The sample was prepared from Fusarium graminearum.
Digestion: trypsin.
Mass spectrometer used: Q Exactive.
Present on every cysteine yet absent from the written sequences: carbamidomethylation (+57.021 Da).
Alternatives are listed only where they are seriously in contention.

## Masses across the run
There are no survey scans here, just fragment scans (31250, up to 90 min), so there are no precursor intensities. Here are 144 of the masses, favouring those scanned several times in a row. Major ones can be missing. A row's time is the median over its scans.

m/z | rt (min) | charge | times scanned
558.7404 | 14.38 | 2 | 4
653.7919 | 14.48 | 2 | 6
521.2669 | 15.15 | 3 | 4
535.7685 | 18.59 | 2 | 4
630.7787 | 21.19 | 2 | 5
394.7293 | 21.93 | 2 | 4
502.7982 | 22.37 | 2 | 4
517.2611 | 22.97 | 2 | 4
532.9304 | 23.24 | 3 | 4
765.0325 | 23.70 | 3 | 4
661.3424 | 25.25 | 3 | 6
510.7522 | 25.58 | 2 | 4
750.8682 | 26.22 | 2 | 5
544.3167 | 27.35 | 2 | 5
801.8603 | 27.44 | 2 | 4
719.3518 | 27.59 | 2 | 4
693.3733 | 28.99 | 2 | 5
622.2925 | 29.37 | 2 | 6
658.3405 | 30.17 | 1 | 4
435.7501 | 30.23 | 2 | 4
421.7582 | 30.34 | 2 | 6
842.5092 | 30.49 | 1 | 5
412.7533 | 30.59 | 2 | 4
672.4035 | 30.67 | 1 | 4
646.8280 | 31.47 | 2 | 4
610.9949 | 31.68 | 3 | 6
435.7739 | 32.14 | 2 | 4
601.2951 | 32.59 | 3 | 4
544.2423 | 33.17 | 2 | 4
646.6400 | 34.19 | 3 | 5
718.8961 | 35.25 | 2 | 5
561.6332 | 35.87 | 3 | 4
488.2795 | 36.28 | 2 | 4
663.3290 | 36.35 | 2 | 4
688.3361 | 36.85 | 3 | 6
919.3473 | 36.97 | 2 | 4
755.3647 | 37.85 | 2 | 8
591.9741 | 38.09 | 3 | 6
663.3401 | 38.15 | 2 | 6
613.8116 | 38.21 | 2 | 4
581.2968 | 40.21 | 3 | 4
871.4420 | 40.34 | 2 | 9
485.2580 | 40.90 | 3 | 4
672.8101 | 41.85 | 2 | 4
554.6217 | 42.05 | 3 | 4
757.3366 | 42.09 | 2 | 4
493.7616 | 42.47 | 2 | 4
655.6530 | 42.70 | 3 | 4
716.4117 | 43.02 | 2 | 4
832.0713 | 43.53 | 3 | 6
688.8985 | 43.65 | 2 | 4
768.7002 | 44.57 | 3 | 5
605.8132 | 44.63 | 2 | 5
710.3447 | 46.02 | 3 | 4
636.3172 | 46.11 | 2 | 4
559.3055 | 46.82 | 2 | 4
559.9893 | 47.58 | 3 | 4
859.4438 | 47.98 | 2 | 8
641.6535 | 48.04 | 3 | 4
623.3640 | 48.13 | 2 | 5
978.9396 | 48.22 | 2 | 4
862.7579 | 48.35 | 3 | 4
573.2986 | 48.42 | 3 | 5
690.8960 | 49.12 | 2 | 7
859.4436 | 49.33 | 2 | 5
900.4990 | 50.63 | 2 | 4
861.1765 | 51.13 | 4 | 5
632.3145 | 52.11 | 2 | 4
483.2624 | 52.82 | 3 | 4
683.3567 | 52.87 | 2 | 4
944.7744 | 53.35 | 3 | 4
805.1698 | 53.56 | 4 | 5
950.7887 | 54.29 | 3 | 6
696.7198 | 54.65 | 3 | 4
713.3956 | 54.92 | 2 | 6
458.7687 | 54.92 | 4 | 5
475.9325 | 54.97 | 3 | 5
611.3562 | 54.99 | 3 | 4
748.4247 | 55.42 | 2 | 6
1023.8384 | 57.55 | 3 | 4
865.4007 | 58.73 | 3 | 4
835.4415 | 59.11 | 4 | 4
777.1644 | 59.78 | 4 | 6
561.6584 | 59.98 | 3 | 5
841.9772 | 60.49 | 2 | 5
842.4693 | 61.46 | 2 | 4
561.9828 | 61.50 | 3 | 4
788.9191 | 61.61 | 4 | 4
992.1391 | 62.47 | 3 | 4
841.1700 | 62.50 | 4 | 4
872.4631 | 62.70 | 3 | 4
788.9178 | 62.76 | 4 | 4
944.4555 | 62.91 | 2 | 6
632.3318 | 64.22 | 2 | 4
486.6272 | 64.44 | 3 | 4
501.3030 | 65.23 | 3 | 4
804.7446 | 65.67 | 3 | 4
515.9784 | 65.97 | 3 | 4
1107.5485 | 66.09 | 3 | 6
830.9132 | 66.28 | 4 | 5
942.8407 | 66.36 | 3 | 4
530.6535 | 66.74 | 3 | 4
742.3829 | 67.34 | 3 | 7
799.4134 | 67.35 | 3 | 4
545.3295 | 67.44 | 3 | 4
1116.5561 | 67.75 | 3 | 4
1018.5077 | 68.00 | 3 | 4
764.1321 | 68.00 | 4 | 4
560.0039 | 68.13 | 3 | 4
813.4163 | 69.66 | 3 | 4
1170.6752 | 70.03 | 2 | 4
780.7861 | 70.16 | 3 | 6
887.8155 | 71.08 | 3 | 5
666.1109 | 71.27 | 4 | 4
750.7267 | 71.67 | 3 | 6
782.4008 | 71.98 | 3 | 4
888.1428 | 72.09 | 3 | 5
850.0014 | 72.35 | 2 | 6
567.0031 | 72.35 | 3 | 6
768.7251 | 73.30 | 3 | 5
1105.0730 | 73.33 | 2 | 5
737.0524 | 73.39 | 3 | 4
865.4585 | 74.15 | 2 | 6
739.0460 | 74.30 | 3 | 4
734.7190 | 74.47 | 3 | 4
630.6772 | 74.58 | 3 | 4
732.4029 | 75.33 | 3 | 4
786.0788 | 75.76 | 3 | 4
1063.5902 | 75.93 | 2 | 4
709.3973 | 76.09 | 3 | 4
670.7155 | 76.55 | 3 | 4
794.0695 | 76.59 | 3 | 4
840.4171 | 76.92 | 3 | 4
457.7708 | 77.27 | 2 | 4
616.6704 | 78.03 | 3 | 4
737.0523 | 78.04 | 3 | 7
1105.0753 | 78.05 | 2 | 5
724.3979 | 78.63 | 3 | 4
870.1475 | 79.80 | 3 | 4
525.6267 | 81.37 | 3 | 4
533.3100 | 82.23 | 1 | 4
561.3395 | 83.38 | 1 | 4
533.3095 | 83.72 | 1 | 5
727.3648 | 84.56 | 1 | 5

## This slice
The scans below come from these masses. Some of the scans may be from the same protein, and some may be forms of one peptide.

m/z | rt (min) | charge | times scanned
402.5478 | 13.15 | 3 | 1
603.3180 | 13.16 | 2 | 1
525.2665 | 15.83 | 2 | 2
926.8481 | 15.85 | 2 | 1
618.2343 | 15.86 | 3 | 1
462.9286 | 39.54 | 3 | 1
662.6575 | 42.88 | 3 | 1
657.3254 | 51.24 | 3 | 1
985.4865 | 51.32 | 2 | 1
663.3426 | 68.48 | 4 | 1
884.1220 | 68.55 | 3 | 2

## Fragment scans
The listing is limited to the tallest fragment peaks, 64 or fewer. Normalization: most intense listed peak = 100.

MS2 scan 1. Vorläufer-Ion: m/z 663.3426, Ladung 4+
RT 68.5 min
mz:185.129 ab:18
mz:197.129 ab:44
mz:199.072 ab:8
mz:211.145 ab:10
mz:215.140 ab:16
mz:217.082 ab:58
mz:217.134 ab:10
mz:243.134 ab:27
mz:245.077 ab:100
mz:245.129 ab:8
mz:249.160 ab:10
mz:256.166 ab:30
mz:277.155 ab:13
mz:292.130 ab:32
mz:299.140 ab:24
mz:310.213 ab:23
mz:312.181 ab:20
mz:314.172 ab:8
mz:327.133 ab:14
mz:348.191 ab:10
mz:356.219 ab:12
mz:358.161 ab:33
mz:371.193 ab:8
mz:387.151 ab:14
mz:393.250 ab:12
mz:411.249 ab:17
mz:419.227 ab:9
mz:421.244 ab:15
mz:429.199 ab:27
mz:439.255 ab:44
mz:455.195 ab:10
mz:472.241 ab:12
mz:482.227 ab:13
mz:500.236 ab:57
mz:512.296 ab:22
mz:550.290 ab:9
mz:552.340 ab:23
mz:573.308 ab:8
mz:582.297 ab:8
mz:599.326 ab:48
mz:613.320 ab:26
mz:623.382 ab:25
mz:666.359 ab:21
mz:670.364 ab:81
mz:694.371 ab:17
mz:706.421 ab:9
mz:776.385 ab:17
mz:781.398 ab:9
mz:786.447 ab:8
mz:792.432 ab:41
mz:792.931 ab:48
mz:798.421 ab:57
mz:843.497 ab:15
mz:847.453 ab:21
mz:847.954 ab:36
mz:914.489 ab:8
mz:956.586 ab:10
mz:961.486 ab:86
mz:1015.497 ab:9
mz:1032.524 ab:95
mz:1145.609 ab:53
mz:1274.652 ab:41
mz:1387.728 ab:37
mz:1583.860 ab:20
Interpreted peaks: 312.181 [y_2], 411.249 [y_3], 512.296 [y_4], 599.326 [y_5], 670.364 [y_6], 798.421 [y_7], 961.486 [y_8], 1032.524 [y_9], 1145.609 [y_10], 573.308 [y_10++], 1274.652 [y_11], 1387.728 [y_12], 694.371 [y_12++], 1583.860 [y_14], 792.432 [y_14++], 245.077 [b_2], 358.161 [b_3], 429.199 [b_4], 500.236 [b_5], 613.320 [b_6], 776.385 [b_7], 582.297 [y_5-NH3], 781.398 [y_7-NH3], 472.241 [y_8-H2O++], 1015.497 [y_9-NH3], 847.453 [y_15-H2O++], 847.954 [y_15-NH3++], 482.227 [b_5-H2O], 217.082 [a_2], 185.129 [internal-IA], 197.129 [internal-PV], 215.140 [internal-EI-CO], 243.134 [internal-EI], 249.160 [internal-IY-CO], 256.166 [internal-IAA], 277.155 [internal-IY], 292.130 [internal-YQ], 299.140 [internal-YY-CO], 310.213 [internal-PVL], 314.172 [internal-EIA], 327.133 [internal-YY], 348.191 [internal-AIY], 356.219 [internal-LEL], 419.227 [internal-AAIY], 439.255 [internal-PVLE], 455.195 [internal-YYQ], 552.340 [internal-PVLEL], 623.382 [internal-PVLELA], 792.931 [y_14++ M+1]
What it could be:
1) DEIAAIYYQPVLELAYQASTVHR | 0.99
Source protein: biotin synthase (FGRAMPH1_01T00747, I1R9W4, Gibberella zeae)

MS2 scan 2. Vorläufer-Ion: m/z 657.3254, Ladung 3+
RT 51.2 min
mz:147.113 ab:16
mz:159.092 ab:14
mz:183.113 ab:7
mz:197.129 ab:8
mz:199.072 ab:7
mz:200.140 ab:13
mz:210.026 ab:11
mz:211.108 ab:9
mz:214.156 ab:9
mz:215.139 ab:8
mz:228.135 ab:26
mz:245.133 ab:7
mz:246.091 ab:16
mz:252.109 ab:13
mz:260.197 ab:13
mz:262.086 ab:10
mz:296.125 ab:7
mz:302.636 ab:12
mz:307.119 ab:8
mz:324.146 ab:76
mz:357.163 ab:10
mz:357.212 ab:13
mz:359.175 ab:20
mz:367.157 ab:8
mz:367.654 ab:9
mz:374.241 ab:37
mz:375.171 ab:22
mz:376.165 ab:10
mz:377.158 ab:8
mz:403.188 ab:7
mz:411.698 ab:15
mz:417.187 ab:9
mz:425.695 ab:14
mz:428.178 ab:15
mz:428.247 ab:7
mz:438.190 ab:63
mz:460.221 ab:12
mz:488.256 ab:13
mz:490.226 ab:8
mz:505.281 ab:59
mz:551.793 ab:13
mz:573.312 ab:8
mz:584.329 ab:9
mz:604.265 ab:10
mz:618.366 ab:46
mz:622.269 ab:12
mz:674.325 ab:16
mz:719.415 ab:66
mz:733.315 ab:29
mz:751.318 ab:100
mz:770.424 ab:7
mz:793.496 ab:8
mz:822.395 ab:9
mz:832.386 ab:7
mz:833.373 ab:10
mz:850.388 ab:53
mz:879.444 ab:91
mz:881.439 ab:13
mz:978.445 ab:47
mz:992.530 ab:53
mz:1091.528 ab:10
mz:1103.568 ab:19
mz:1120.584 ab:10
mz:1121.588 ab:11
Interpreted peaks: 147.113 [y_1], 260.197 [y_2], 374.241 [y_3], 505.281 [y_4], 618.366 [y_5], 719.415 [y_6], 879.444 [y_7], 992.530 [y_8], 1120.584 [y_9], 324.146 [b_2], 438.190 [b_3], 622.269 [b_5], 751.318 [b_6], 376.165 [b_6++], 850.388 [b_7], 425.695 [b_7++], 978.445 [b_8], 1091.528 [b_9], 357.212 [y_3-NH3], 488.256 [y_4-NH3], 1103.568 [y_9-NH3], 551.793 [y_9-H2O++], 604.265 [b_5-H2O], 302.636 [b_5-H2O++], 367.157 [b_6-H2O++], 417.187 [b_7-NH3++], 822.395 [a_7], 197.129 [internal-TL-H2O], 200.140 [internal-VQ-CO], 215.139 [internal-TL], 228.135 [internal-VQ], 245.133 [internal-LM], 246.091 [internal-MN], 252.109 [internal-HN], 262.086 [internal-CT], 359.175 [internal-LMN], 375.171 [internal-LCT], 428.178 [internal-NPSE], 460.221 [internal-TLMN], 159.092 [W immonium], 1121.588 [y_9 M+1]
What it could be:
1) WHNPSEVQLCTLMNIK | 0.99
Source protein: biotin synthase (FGRAMPH1_01T00747, I1R9W4, Gibberella zeae)

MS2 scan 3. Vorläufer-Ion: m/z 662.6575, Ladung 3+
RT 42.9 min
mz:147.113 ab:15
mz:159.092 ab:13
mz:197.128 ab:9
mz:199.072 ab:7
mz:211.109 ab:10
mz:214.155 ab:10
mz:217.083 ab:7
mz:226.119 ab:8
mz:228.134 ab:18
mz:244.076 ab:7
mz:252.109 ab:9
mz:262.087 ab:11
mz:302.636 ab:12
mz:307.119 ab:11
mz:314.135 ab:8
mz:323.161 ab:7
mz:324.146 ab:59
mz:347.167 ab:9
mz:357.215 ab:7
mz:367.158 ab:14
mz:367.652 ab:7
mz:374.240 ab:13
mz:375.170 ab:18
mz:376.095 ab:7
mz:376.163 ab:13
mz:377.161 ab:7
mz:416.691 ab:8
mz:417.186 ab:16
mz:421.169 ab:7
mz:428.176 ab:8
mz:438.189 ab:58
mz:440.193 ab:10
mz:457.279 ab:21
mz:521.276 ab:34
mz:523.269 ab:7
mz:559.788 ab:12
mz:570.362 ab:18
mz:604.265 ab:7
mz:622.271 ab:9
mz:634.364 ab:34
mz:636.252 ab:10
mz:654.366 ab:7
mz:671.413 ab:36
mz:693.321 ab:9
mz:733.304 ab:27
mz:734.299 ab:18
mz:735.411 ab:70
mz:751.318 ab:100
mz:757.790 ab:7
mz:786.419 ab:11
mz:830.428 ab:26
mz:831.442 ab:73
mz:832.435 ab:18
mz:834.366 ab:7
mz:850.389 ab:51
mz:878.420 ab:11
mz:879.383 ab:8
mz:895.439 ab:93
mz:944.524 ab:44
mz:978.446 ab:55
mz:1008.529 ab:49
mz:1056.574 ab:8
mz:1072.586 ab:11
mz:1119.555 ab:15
Relative to scan 2, this peptide measures about 16.00 Da heavier. Recurring here: scan 2's b_3, b_5, b_6, b_6++, b_7, b_8, y_1 and y_3. Moved by the same mass: scan 2's y_4 to 521.276, y_5 to 634.364, y_6 to 735.411, y_7 to 895.439, y_8 to 1008.529.
Interpreted peaks: 147.113 [y_1], 374.240 [y_3], 521.276 [y_4], 634.364 [y_5], 735.411 [y_6], 895.439 [y_7], 1008.529 [y_8], 324.146 [b_2], 438.189 [b_3], 622.271 [b_5], 751.318 [b_6], 376.163 [b_6++], 850.389 [b_7], 978.446 [b_8], 357.215 [y_3-NH3], 457.279 [y_4-CH4SO], 570.362 [y_5-CH4SO], 671.413 [y_6-CH4SO], 831.442 [y_7-CH4SO], 878.420 [y_7-NH3], 944.524 [y_8-CH4SO], 1072.586 [y_9-CH4SO], 1119.555 [y_9-NH3], 559.788 [y_9-H2O++], 604.265 [b_5-H2O], 302.636 [b_5-H2O++], 733.304 [b_6-H2O], 367.158 [b_6-H2O++], 367.652 [b_6-NH3++], 416.691 [b_7-H2O++], 417.186 [b_7-NH3++], 199.072 [internal-SE-H2O], 217.083 [internal-SE], 228.134 [internal-VQ], 244.076 [internal-CT-H2O], 252.109 [internal-HN], 262.087 [internal-CT], 314.135 [internal-PSE], 375.170 [internal-LCT], 428.176 [internal-NPSE], 159.092 [W immonium]
What it could be:
1) WHNPSEVQLCTLM[+15.9949]NIK | 0.99
Source protein: biotin synthase (FGRAMPH1_01T00747, I1R9W4, Gibberella zeae)

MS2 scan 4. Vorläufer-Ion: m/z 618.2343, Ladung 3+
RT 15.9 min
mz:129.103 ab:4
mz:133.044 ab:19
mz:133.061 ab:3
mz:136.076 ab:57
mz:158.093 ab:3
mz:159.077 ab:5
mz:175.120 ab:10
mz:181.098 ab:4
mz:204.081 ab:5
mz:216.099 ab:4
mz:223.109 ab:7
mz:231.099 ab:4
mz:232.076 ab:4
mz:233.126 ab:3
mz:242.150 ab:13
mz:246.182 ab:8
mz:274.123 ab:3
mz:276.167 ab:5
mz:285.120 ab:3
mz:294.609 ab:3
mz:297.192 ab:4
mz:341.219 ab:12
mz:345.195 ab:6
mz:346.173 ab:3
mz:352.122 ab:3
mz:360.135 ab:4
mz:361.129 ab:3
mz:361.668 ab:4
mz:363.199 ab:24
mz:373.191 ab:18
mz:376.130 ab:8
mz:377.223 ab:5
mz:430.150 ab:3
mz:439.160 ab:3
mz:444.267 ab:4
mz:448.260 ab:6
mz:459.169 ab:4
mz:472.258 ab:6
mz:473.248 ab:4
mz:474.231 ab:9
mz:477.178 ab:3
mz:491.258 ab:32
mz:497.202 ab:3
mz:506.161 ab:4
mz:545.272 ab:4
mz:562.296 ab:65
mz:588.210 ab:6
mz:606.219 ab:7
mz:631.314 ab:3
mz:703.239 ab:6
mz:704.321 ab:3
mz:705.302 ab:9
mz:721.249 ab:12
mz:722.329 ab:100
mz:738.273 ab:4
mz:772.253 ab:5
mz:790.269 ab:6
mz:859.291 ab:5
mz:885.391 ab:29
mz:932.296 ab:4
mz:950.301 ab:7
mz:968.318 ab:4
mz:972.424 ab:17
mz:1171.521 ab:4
Interpreted peaks: 175.120 [y_1], 276.167 [y_2], 363.199 [y_3], 491.258 [y_4], 562.296 [y_5], 722.329 [y_6], 361.668 [y_6++], 885.391 [y_7], 972.424 [y_8], 159.077 [b_2], 216.099 [b_3], 376.130 [b_4], 477.178 [b_5], 606.219 [b_6], 721.249 [b_7], 968.318 [b_9], 158.093 [y_1-NH3], 346.173 [y_3-NH3], 473.248 [y_4-H2O], 474.231 [y_4-NH3], 545.272 [y_5-NH3], 704.321 [y_6-H2O], 705.302 [y_6-NH3], 459.169 [b_5-H2O], 588.210 [b_6-H2O], 703.239 [b_7-H2O], 950.301 [b_9-H2O], 204.081 [internal-CA-CO], 231.099 [internal-TE], 232.076 [internal-CA], 360.135 [internal-CAQ], 133.044 [C(cam) immonium], 136.076 [Y immonium]
What it could be:
1) TGGCTEDCSYCAQSTR | 0.99
Source protein: biotin synthase (FGRAMPH1_01T00747, I1R9W4, Gibberella zeae)

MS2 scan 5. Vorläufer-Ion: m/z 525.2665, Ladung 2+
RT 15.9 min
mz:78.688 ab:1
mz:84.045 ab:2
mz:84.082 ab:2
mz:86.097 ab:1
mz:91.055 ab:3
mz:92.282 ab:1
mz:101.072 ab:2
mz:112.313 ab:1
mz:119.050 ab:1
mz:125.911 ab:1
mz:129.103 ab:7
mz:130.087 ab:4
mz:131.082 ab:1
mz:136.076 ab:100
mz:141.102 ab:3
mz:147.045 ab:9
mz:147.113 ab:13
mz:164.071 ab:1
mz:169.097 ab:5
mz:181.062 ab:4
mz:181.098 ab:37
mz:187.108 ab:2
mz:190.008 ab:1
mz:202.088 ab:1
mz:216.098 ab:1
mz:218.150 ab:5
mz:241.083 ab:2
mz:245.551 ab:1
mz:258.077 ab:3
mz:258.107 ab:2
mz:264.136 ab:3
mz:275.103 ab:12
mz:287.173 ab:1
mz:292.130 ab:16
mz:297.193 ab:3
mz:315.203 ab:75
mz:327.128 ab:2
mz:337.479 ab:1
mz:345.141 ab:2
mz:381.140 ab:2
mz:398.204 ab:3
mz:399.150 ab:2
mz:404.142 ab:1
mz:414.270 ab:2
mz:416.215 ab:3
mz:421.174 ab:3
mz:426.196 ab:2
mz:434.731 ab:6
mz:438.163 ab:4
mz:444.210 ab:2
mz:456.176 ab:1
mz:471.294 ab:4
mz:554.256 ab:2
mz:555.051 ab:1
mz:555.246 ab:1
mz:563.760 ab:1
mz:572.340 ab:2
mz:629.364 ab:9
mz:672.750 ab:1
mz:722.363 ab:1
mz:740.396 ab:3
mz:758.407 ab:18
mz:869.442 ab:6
Interpreted peaks: 147.113 [y_1], 218.150 [y_2], 315.203 [y_3], 414.270 [y_4], 471.294 [y_5], 572.340 [y_6], 629.364 [y_7], 758.407 [y_8], 292.130 [b_2], 421.174 [b_3], 129.103 [y_1-H2O], 130.087 [y_1-NH3], 297.193 [y_3-H2O], 740.396 [y_8-H2O], 869.442 [y_9-NH3], 434.731 [y_9-H2O++], 275.103 [b_2-NH3], 404.142 [b_3-NH3], 264.136 [a_2], 141.102 [internal-PA-CO], 169.097 [internal-PA], 216.098 [internal-GTG], 258.107 [internal-QE], 345.141 [internal-EGTG], 84.045 [E-H2O immonium], 84.082 [K-NH3 immonium], 101.072 [Q immonium], 136.076 [Y immonium]
What it could be:
1) YQEGTGVPAK | 0.99
Source protein: biotin synthase (FGRAMPH1_01T00747, I1R9W4, Gibberella zeae)

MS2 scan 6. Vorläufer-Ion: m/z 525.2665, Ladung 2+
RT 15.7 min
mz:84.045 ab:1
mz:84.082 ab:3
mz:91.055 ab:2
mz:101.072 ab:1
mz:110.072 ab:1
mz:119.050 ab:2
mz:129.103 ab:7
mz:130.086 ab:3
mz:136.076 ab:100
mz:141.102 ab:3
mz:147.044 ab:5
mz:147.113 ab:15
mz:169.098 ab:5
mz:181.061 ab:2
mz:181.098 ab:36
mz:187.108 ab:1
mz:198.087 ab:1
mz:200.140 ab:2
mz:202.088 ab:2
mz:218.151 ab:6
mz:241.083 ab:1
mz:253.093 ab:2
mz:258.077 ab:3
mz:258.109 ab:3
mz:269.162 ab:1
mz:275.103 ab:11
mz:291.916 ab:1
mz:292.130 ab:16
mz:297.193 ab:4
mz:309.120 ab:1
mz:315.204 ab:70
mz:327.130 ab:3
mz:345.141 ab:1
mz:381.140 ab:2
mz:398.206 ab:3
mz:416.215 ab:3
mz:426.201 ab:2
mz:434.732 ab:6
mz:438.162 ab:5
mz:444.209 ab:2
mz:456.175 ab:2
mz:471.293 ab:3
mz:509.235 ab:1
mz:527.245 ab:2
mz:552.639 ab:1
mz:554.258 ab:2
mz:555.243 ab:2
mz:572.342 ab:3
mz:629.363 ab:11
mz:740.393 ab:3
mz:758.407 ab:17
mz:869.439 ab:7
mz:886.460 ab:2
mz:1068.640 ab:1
Same precursor as scan 5 and at about the same time. The peaks in common include scan 5's b_2, y_1, y_2, y_3, y_5, y_6, y_7 and y_8.
Interpreted peaks: 147.113 [y_1], 218.151 [y_2], 315.204 [y_3], 471.293 [y_5], 572.342 [y_6], 629.363 [y_7], 758.407 [y_8], 886.460 [y_9], 292.130 [b_2], 129.103 [y_1-H2O], 130.086 [y_1-NH3], 200.140 [y_2-H2O], 297.193 [y_3-H2O], 740.393 [y_8-H2O], 869.439 [y_9-NH3], 434.732 [y_9-H2O++], 275.103 [b_2-NH3], 141.102 [internal-PA-CO], 169.098 [internal-PA], 258.109 [internal-QE], 345.141 [internal-EGTG], 84.045 [E-H2O immonium], 84.082 [K-NH3 immonium], 101.072 [Q immonium], 136.076 [Y immonium]
What it could be:
1) YQEGTGVPAK | 0.99
Source protein: biotin synthase (FGRAMPH1_01T00747, I1R9W4, Gibberella zeae)

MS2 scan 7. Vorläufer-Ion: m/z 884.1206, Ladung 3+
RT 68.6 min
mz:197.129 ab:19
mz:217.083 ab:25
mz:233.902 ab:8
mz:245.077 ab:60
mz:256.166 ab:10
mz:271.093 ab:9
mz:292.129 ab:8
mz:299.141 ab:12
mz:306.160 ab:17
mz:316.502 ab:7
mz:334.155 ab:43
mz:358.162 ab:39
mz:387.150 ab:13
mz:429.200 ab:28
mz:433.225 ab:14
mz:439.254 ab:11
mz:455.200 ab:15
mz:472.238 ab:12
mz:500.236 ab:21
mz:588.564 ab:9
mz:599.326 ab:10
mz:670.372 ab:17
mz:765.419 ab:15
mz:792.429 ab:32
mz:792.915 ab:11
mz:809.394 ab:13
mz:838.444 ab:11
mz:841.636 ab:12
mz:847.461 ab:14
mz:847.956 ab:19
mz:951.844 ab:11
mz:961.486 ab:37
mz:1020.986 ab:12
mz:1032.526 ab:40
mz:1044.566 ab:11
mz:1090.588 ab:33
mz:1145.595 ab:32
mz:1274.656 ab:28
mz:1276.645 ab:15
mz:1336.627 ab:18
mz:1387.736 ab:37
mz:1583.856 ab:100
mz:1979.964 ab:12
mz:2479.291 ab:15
The same neutral mass as scan 1, at another charge and at about the same time. The peaks in common include scan 1's y_5, y_6, y_8, y_9, y_11, y_12, y_14 and y_14++.
Interpreted peaks: 599.326 [y_5], 670.372 [y_6], 961.486 [y_8], 1032.526 [y_9], 1274.656 [y_11], 1387.736 [y_12], 1583.856 [y_14], 792.429 [y_14++], 245.077 [b_2], 358.162 [b_3], 429.200 [b_4], 500.236 [b_5], 472.238 [y_8-H2O++], 847.461 [y_15-H2O++], 847.956 [y_15-NH3++], 217.083 [a_2], 197.129 [internal-PV], 256.166 [internal-IAA], 292.129 [internal-YQ], 439.254 [internal-PVLE]
What it could be:
1) DEIAAIYYQPVLELAYQASTVHR | 0.99
Source protein: biotin synthase (FGRAMPH1_01T00747, I1R9W4, Gibberella zeae)

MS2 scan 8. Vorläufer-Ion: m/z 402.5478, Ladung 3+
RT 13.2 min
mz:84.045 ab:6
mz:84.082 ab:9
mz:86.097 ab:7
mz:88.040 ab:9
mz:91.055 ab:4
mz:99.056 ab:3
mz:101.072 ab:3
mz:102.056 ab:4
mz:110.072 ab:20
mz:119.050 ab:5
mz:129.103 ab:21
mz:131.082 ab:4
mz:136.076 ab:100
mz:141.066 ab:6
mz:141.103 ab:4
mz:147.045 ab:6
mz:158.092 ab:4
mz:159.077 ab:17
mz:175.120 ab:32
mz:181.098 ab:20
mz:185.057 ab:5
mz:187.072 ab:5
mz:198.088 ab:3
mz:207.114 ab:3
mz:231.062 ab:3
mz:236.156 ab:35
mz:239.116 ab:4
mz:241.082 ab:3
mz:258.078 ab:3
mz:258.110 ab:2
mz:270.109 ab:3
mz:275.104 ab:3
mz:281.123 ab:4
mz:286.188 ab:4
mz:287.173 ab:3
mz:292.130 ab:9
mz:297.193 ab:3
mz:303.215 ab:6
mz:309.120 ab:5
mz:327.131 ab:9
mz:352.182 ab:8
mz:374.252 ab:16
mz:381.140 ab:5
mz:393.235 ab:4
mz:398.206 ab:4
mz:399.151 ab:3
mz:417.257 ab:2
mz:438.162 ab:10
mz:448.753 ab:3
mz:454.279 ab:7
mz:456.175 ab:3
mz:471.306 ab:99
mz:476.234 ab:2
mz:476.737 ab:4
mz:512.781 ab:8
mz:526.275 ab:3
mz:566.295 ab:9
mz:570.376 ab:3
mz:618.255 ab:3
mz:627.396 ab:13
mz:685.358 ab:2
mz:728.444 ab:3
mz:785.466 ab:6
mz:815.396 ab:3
Against scan 5, the neutral mass is about 156.10 Da heavier. The peaks in common include scan 5's b_2. Moved by the same mass: that scan's y_1 to 303.215 (y_2 here), y_2 to 374.252 (y_3 here), y_3 to 471.306 (y_4 here), y_4 to 570.376 (y_5 here), y_5 to 627.396 (y_6 here).
Interpreted peaks: 175.120 [y_1], 303.215 [y_2], 374.252 [y_3], 471.306 [y_4], 236.156 [y_4++], 570.376 [y_5], 627.396 [y_6], 728.444 [y_7], 785.466 [y_8], 393.235 [y_8++], 292.130 [b_2], 158.092 [y_1-NH3], 286.188 [y_2-NH3], 454.279 [y_4-NH3], 448.753 [y_9-H2O++], 512.781 [y_10-H2O++], 275.104 [b_2-NH3], 618.255 [b_6-H2O], 131.082 [internal-GT-CO], 141.066 [internal-GT-H2O], 159.077 [internal-GT], 187.072 [internal-EG], 258.110 [internal-QE], 297.193 [internal-PAK], 84.045 [E-H2O immonium], 84.082 [K-NH3 immonium], 101.072 [Q immonium], 102.056 [E immonium], 136.076 [Y immonium]
What it could be:
1) YQEGTGVPAKR | 0.99
Source protein: biotin synthase (FGRAMPH1_01T00747, I1R9W4, Gibberella zeae)

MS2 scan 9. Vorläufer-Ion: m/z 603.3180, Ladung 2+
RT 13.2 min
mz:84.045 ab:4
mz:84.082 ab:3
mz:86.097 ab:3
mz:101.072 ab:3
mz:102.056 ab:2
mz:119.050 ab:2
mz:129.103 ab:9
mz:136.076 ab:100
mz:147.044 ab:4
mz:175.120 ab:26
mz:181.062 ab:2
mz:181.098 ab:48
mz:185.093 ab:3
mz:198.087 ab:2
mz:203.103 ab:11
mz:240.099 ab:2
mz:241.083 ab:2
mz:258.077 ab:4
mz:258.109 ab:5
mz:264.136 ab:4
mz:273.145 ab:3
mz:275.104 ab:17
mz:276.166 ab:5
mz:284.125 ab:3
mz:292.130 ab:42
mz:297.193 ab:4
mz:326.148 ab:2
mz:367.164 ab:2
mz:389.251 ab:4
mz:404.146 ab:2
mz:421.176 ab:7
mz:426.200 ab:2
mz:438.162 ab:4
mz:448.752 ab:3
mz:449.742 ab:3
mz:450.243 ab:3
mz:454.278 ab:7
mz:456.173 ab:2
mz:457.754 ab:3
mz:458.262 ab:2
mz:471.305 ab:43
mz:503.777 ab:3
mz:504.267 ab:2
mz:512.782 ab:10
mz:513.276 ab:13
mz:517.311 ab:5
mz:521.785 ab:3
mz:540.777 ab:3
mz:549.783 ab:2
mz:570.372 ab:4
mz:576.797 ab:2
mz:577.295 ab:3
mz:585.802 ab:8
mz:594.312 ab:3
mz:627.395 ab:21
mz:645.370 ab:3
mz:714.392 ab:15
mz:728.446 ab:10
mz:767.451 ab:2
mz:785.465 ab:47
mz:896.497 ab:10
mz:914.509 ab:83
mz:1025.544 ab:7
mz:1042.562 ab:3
Same neutral mass as scan 8, in a different charge state and at about the same time. The peaks in common include that scan's b_2, y_1, y_4, y_5, y_6, y_7 and y_8.
Interpreted peaks: 175.120 [y_1], 471.305 [y_4], 570.372 [y_5], 627.395 [y_6], 728.446 [y_7], 785.465 [y_8], 914.509 [y_9], 457.754 [y_9++], 1042.562 [y_10], 521.785 [y_10++], 292.130 [b_2], 421.176 [b_3], 454.278 [y_4-NH3], 767.451 [y_8-H2O], 896.497 [y_9-H2O], 448.752 [y_9-H2O++], 1025.544 [y_10-NH3], 512.782 [y_10-H2O++], 513.276 [y_10-NH3++], 275.104 [b_2-NH3], 404.146 [b_3-NH3], 264.136 [a_2], 594.312 [precursor-H2O++], 240.099 [internal-QE-H2O], 258.109 [internal-QE], 297.193 [internal-PAK], 84.045 [E-H2O immonium], 84.082 [K-NH3 immonium], 101.072 [Q immonium], 102.056 [E immonium], 136.076 [Y immonium]
What it could be:
1) YQEGTGVPAKR | 0.99
Source protein: biotin synthase (FGRAMPH1_01T00747, I1R9W4, Gibberella zeae)

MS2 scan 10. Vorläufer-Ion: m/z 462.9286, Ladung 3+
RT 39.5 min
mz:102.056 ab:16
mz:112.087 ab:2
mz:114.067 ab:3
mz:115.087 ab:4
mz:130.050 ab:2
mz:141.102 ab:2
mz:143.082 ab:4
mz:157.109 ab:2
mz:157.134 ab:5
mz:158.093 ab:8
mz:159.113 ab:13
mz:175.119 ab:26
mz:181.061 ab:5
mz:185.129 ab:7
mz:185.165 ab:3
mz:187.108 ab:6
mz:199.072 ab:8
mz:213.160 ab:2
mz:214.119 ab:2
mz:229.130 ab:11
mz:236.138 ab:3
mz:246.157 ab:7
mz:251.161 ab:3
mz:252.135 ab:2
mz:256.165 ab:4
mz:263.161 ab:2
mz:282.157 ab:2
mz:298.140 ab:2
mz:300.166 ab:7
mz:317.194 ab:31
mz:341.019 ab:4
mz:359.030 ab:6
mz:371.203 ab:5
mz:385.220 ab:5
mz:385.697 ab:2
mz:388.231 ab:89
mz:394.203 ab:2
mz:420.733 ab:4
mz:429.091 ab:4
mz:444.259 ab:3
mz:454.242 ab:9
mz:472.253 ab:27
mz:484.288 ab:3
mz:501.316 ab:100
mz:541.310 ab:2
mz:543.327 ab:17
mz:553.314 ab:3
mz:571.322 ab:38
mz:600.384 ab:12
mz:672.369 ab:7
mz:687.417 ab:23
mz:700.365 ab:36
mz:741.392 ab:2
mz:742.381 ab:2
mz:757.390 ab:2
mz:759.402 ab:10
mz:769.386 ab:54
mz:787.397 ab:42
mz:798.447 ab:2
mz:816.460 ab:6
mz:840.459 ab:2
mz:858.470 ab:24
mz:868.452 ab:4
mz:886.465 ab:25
Interpreted peaks: 175.119 [y_1], 246.157 [y_2], 317.194 [y_3], 388.231 [y_4], 501.316 [y_5], 251.161 [y_5++], 600.384 [y_6], 687.417 [y_7], 816.460 [y_8], 385.220 [b_3], 472.253 [b_4], 571.322 [b_5], 700.365 [b_6], 787.397 [b_7], 394.203 [b_7++], 886.465 [b_8], 157.109 [y_1-H2O], 158.093 [y_1-NH3], 229.130 [y_2-NH3], 300.166 [y_3-NH3], 371.203 [y_4-NH3], 484.288 [y_5-NH3], 798.447 [y_8-H2O], 454.242 [b_4-H2O], 553.314 [b_5-H2O], 769.386 [b_7-H2O], 868.452 [b_8-H2O], 444.259 [a_4], 543.327 [a_5], 672.369 [a_6], 759.402 [a_7], 858.470 [a_8], 115.087 [internal-AA-CO], 143.082 [internal-AA], 157.134 [internal-LA-CO], 159.113 [internal-SV-CO], 185.129 [internal-LA], 185.165 [internal-VL-CO], 187.108 [internal-SV], 213.160 [internal-VL], 214.119 [internal-AAA], 256.165 [internal-LAA], 102.056 [E immonium], 112.087 [R-NH3 immonium]
What it could be:
1) RVESVESVLAAAR | 0.99
Source protein: biotin synthase (FGRAMPH1_01T00747, I1R9W4, Gibberella zeae)

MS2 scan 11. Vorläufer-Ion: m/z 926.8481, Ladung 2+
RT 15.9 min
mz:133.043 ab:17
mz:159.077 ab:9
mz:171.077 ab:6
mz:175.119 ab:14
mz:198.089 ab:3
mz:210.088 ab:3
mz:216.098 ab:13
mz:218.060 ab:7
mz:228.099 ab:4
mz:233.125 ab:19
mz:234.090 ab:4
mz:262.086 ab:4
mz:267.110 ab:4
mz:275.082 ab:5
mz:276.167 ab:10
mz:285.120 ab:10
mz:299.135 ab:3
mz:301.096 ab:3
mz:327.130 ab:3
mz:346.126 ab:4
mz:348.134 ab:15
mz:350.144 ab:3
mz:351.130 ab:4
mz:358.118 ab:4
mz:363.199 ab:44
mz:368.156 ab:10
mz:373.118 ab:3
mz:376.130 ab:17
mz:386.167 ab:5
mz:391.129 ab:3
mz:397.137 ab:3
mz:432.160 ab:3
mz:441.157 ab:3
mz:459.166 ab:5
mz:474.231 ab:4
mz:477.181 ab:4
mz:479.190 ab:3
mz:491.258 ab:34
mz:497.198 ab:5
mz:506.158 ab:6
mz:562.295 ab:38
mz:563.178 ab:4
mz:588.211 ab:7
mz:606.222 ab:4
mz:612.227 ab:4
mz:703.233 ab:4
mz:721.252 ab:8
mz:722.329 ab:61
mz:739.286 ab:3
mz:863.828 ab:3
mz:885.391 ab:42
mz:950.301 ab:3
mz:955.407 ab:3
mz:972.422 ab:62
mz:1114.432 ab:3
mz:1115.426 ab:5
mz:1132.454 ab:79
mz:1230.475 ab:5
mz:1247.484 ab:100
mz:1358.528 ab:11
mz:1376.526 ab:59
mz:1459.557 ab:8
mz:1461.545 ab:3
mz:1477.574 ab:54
The same neutral mass as scan 4, at another charge and at about the same time. Recurring here: scan 4's y_1, y_2, y_3, y_4, y_5, y_6, y_7 and y_8.
Interpreted peaks: 175.119 [y_1], 276.167 [y_2], 363.199 [y_3], 491.258 [y_4], 562.295 [y_5], 722.329 [y_6], 885.391 [y_7], 972.422 [y_8], 1132.454 [y_9], 1247.484 [y_10], 1376.526 [y_11], 1477.574 [y_12], 739.286 [y_12++], 159.077 [b_2], 216.098 [b_3], 376.130 [b_4], 477.181 [b_5], 606.222 [b_6], 721.252 [b_7], 474.231 [y_4-NH3], 955.407 [y_8-NH3], 1114.432 [y_9-H2O], 1115.426 [y_9-NH3], 1358.528 [y_11-H2O], 1459.557 [y_12-H2O], 198.089 [b_3-H2O], 358.118 [b_4-H2O], 459.166 [b_5-H2O], 588.211 [b_6-H2O], 703.233 [b_7-H2O], 950.301 [b_9-H2O], 348.134 [a_4], 218.060 [internal-GC], 234.090 [internal-CT-CO], 262.086 [internal-CT], 275.082 [internal-GGC], 346.126 [internal-TED], 373.118 [internal-CTE-H2O], 391.129 [internal-CTE], 506.158 [internal-CTED], 133.043 [C(cam) immonium]
What it could be:
1) TGGCTEDCSYCAQSTR | 0.99
Source protein: biotin synthase (FGRAMPH1_01T00747, I1R9W4, Gibberella zeae)

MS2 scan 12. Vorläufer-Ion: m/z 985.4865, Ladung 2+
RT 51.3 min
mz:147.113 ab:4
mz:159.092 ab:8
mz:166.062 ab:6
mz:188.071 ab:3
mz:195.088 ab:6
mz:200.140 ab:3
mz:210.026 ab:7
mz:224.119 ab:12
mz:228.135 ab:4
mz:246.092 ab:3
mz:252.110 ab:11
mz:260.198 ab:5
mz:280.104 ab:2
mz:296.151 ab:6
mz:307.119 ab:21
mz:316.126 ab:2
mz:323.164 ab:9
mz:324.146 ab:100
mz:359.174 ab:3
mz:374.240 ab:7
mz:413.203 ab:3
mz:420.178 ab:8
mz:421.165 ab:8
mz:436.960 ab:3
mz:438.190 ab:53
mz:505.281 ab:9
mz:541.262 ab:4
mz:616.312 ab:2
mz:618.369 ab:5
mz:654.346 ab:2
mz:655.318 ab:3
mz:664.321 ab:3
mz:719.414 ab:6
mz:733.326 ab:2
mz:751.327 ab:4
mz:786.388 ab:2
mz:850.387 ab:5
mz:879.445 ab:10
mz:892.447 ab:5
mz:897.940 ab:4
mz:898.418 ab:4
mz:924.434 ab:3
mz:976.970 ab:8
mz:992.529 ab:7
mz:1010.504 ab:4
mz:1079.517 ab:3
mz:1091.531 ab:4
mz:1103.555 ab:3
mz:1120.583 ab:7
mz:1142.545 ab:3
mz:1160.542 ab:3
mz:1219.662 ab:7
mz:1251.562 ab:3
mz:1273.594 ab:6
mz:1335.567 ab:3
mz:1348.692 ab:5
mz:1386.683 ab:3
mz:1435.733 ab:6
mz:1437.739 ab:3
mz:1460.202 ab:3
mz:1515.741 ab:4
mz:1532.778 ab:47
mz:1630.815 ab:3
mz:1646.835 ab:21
The same neutral mass as scan 2, in a different charge state and at about the same time. Shared peaks include that scan's y_2, y_3, y_4, y_5, y_6, y_7, y_8 and y_9.
Interpreted peaks: 147.113 [y_1], 260.198 [y_2], 374.240 [y_3], 505.281 [y_4], 618.369 [y_5], 719.414 [y_6], 879.445 [y_7], 992.529 [y_8], 1120.583 [y_9], 1219.662 [y_10], 1348.692 [y_11], 1435.733 [y_12], 1532.778 [y_13], 1646.835 [y_14], 892.447 [y_15++], 324.146 [b_2], 438.190 [b_3], 850.387 [b_7], 1091.531 [b_9], 1251.562 [b_10], 1103.555 [y_9-NH3], 420.178 [b_3-H2O], 421.165 [b_3-NH3], 296.151 [a_2], 976.970 [precursor-NH3++], 200.140 [internal-VQ-CO], 228.135 [internal-VQ], 246.092 [internal-MN], 252.110 [internal-HN], 359.174 [internal-LMN], 413.203 [internal-PSEV], 541.262 [internal-PSEVQ], 654.346 [internal-PSEVQL], 159.092 [W immonium]
What it could be:
1) WHNPSEVQLCTLMNIK | 0.99
Source protein: biotin synthase (FGRAMPH1_01T00747, I1R9W4, Gibberella zeae)

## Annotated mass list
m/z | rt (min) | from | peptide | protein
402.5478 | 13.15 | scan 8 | YQEGTGVPAKR | biotin synthase (I1R9W4)
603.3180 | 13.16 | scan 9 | YQEGTGVPAKR | biotin synthase (I1R9W4)
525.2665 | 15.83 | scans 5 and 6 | YQEGTGVPAK | biotin synthase (I1R9W4)
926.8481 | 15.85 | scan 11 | TGGCTEDCSYCAQSTR | biotin synthase (I1R9W4)
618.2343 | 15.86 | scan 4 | TGGCTEDCSYCAQSTR | biotin synthase (I1R9W4)
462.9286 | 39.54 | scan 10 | RVESVESVLAAAR | biotin synthase (I1R9W4)
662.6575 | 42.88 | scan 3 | WHNPSEVQLCTLM[+15.9949]NIK | biotin synthase (I1R9W4)
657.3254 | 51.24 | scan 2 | WHNPSEVQLCTLMNIK | biotin synthase (I1R9W4)
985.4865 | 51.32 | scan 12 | WHNPSEVQLCTLMNIK | biotin synthase (I1R9W4)
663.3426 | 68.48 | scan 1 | DEIAAIYYQPVLELAYQASTVHR | biotin synthase (I1R9W4)
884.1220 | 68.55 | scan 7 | DEIAAIYYQPVLELAYQASTVHR | biotin synthase (I1R9W4)

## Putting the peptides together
- Scans 1, 2, 3, 4, 5, 6, 7, 8, 9, 10, 11 and 12: 6 peptides of biotin synthase (FGRAMPH1_01T00747, I1R9W4, Gibberella zeae). These scans cover residues 87-109 and 111-165 of its 410 residues.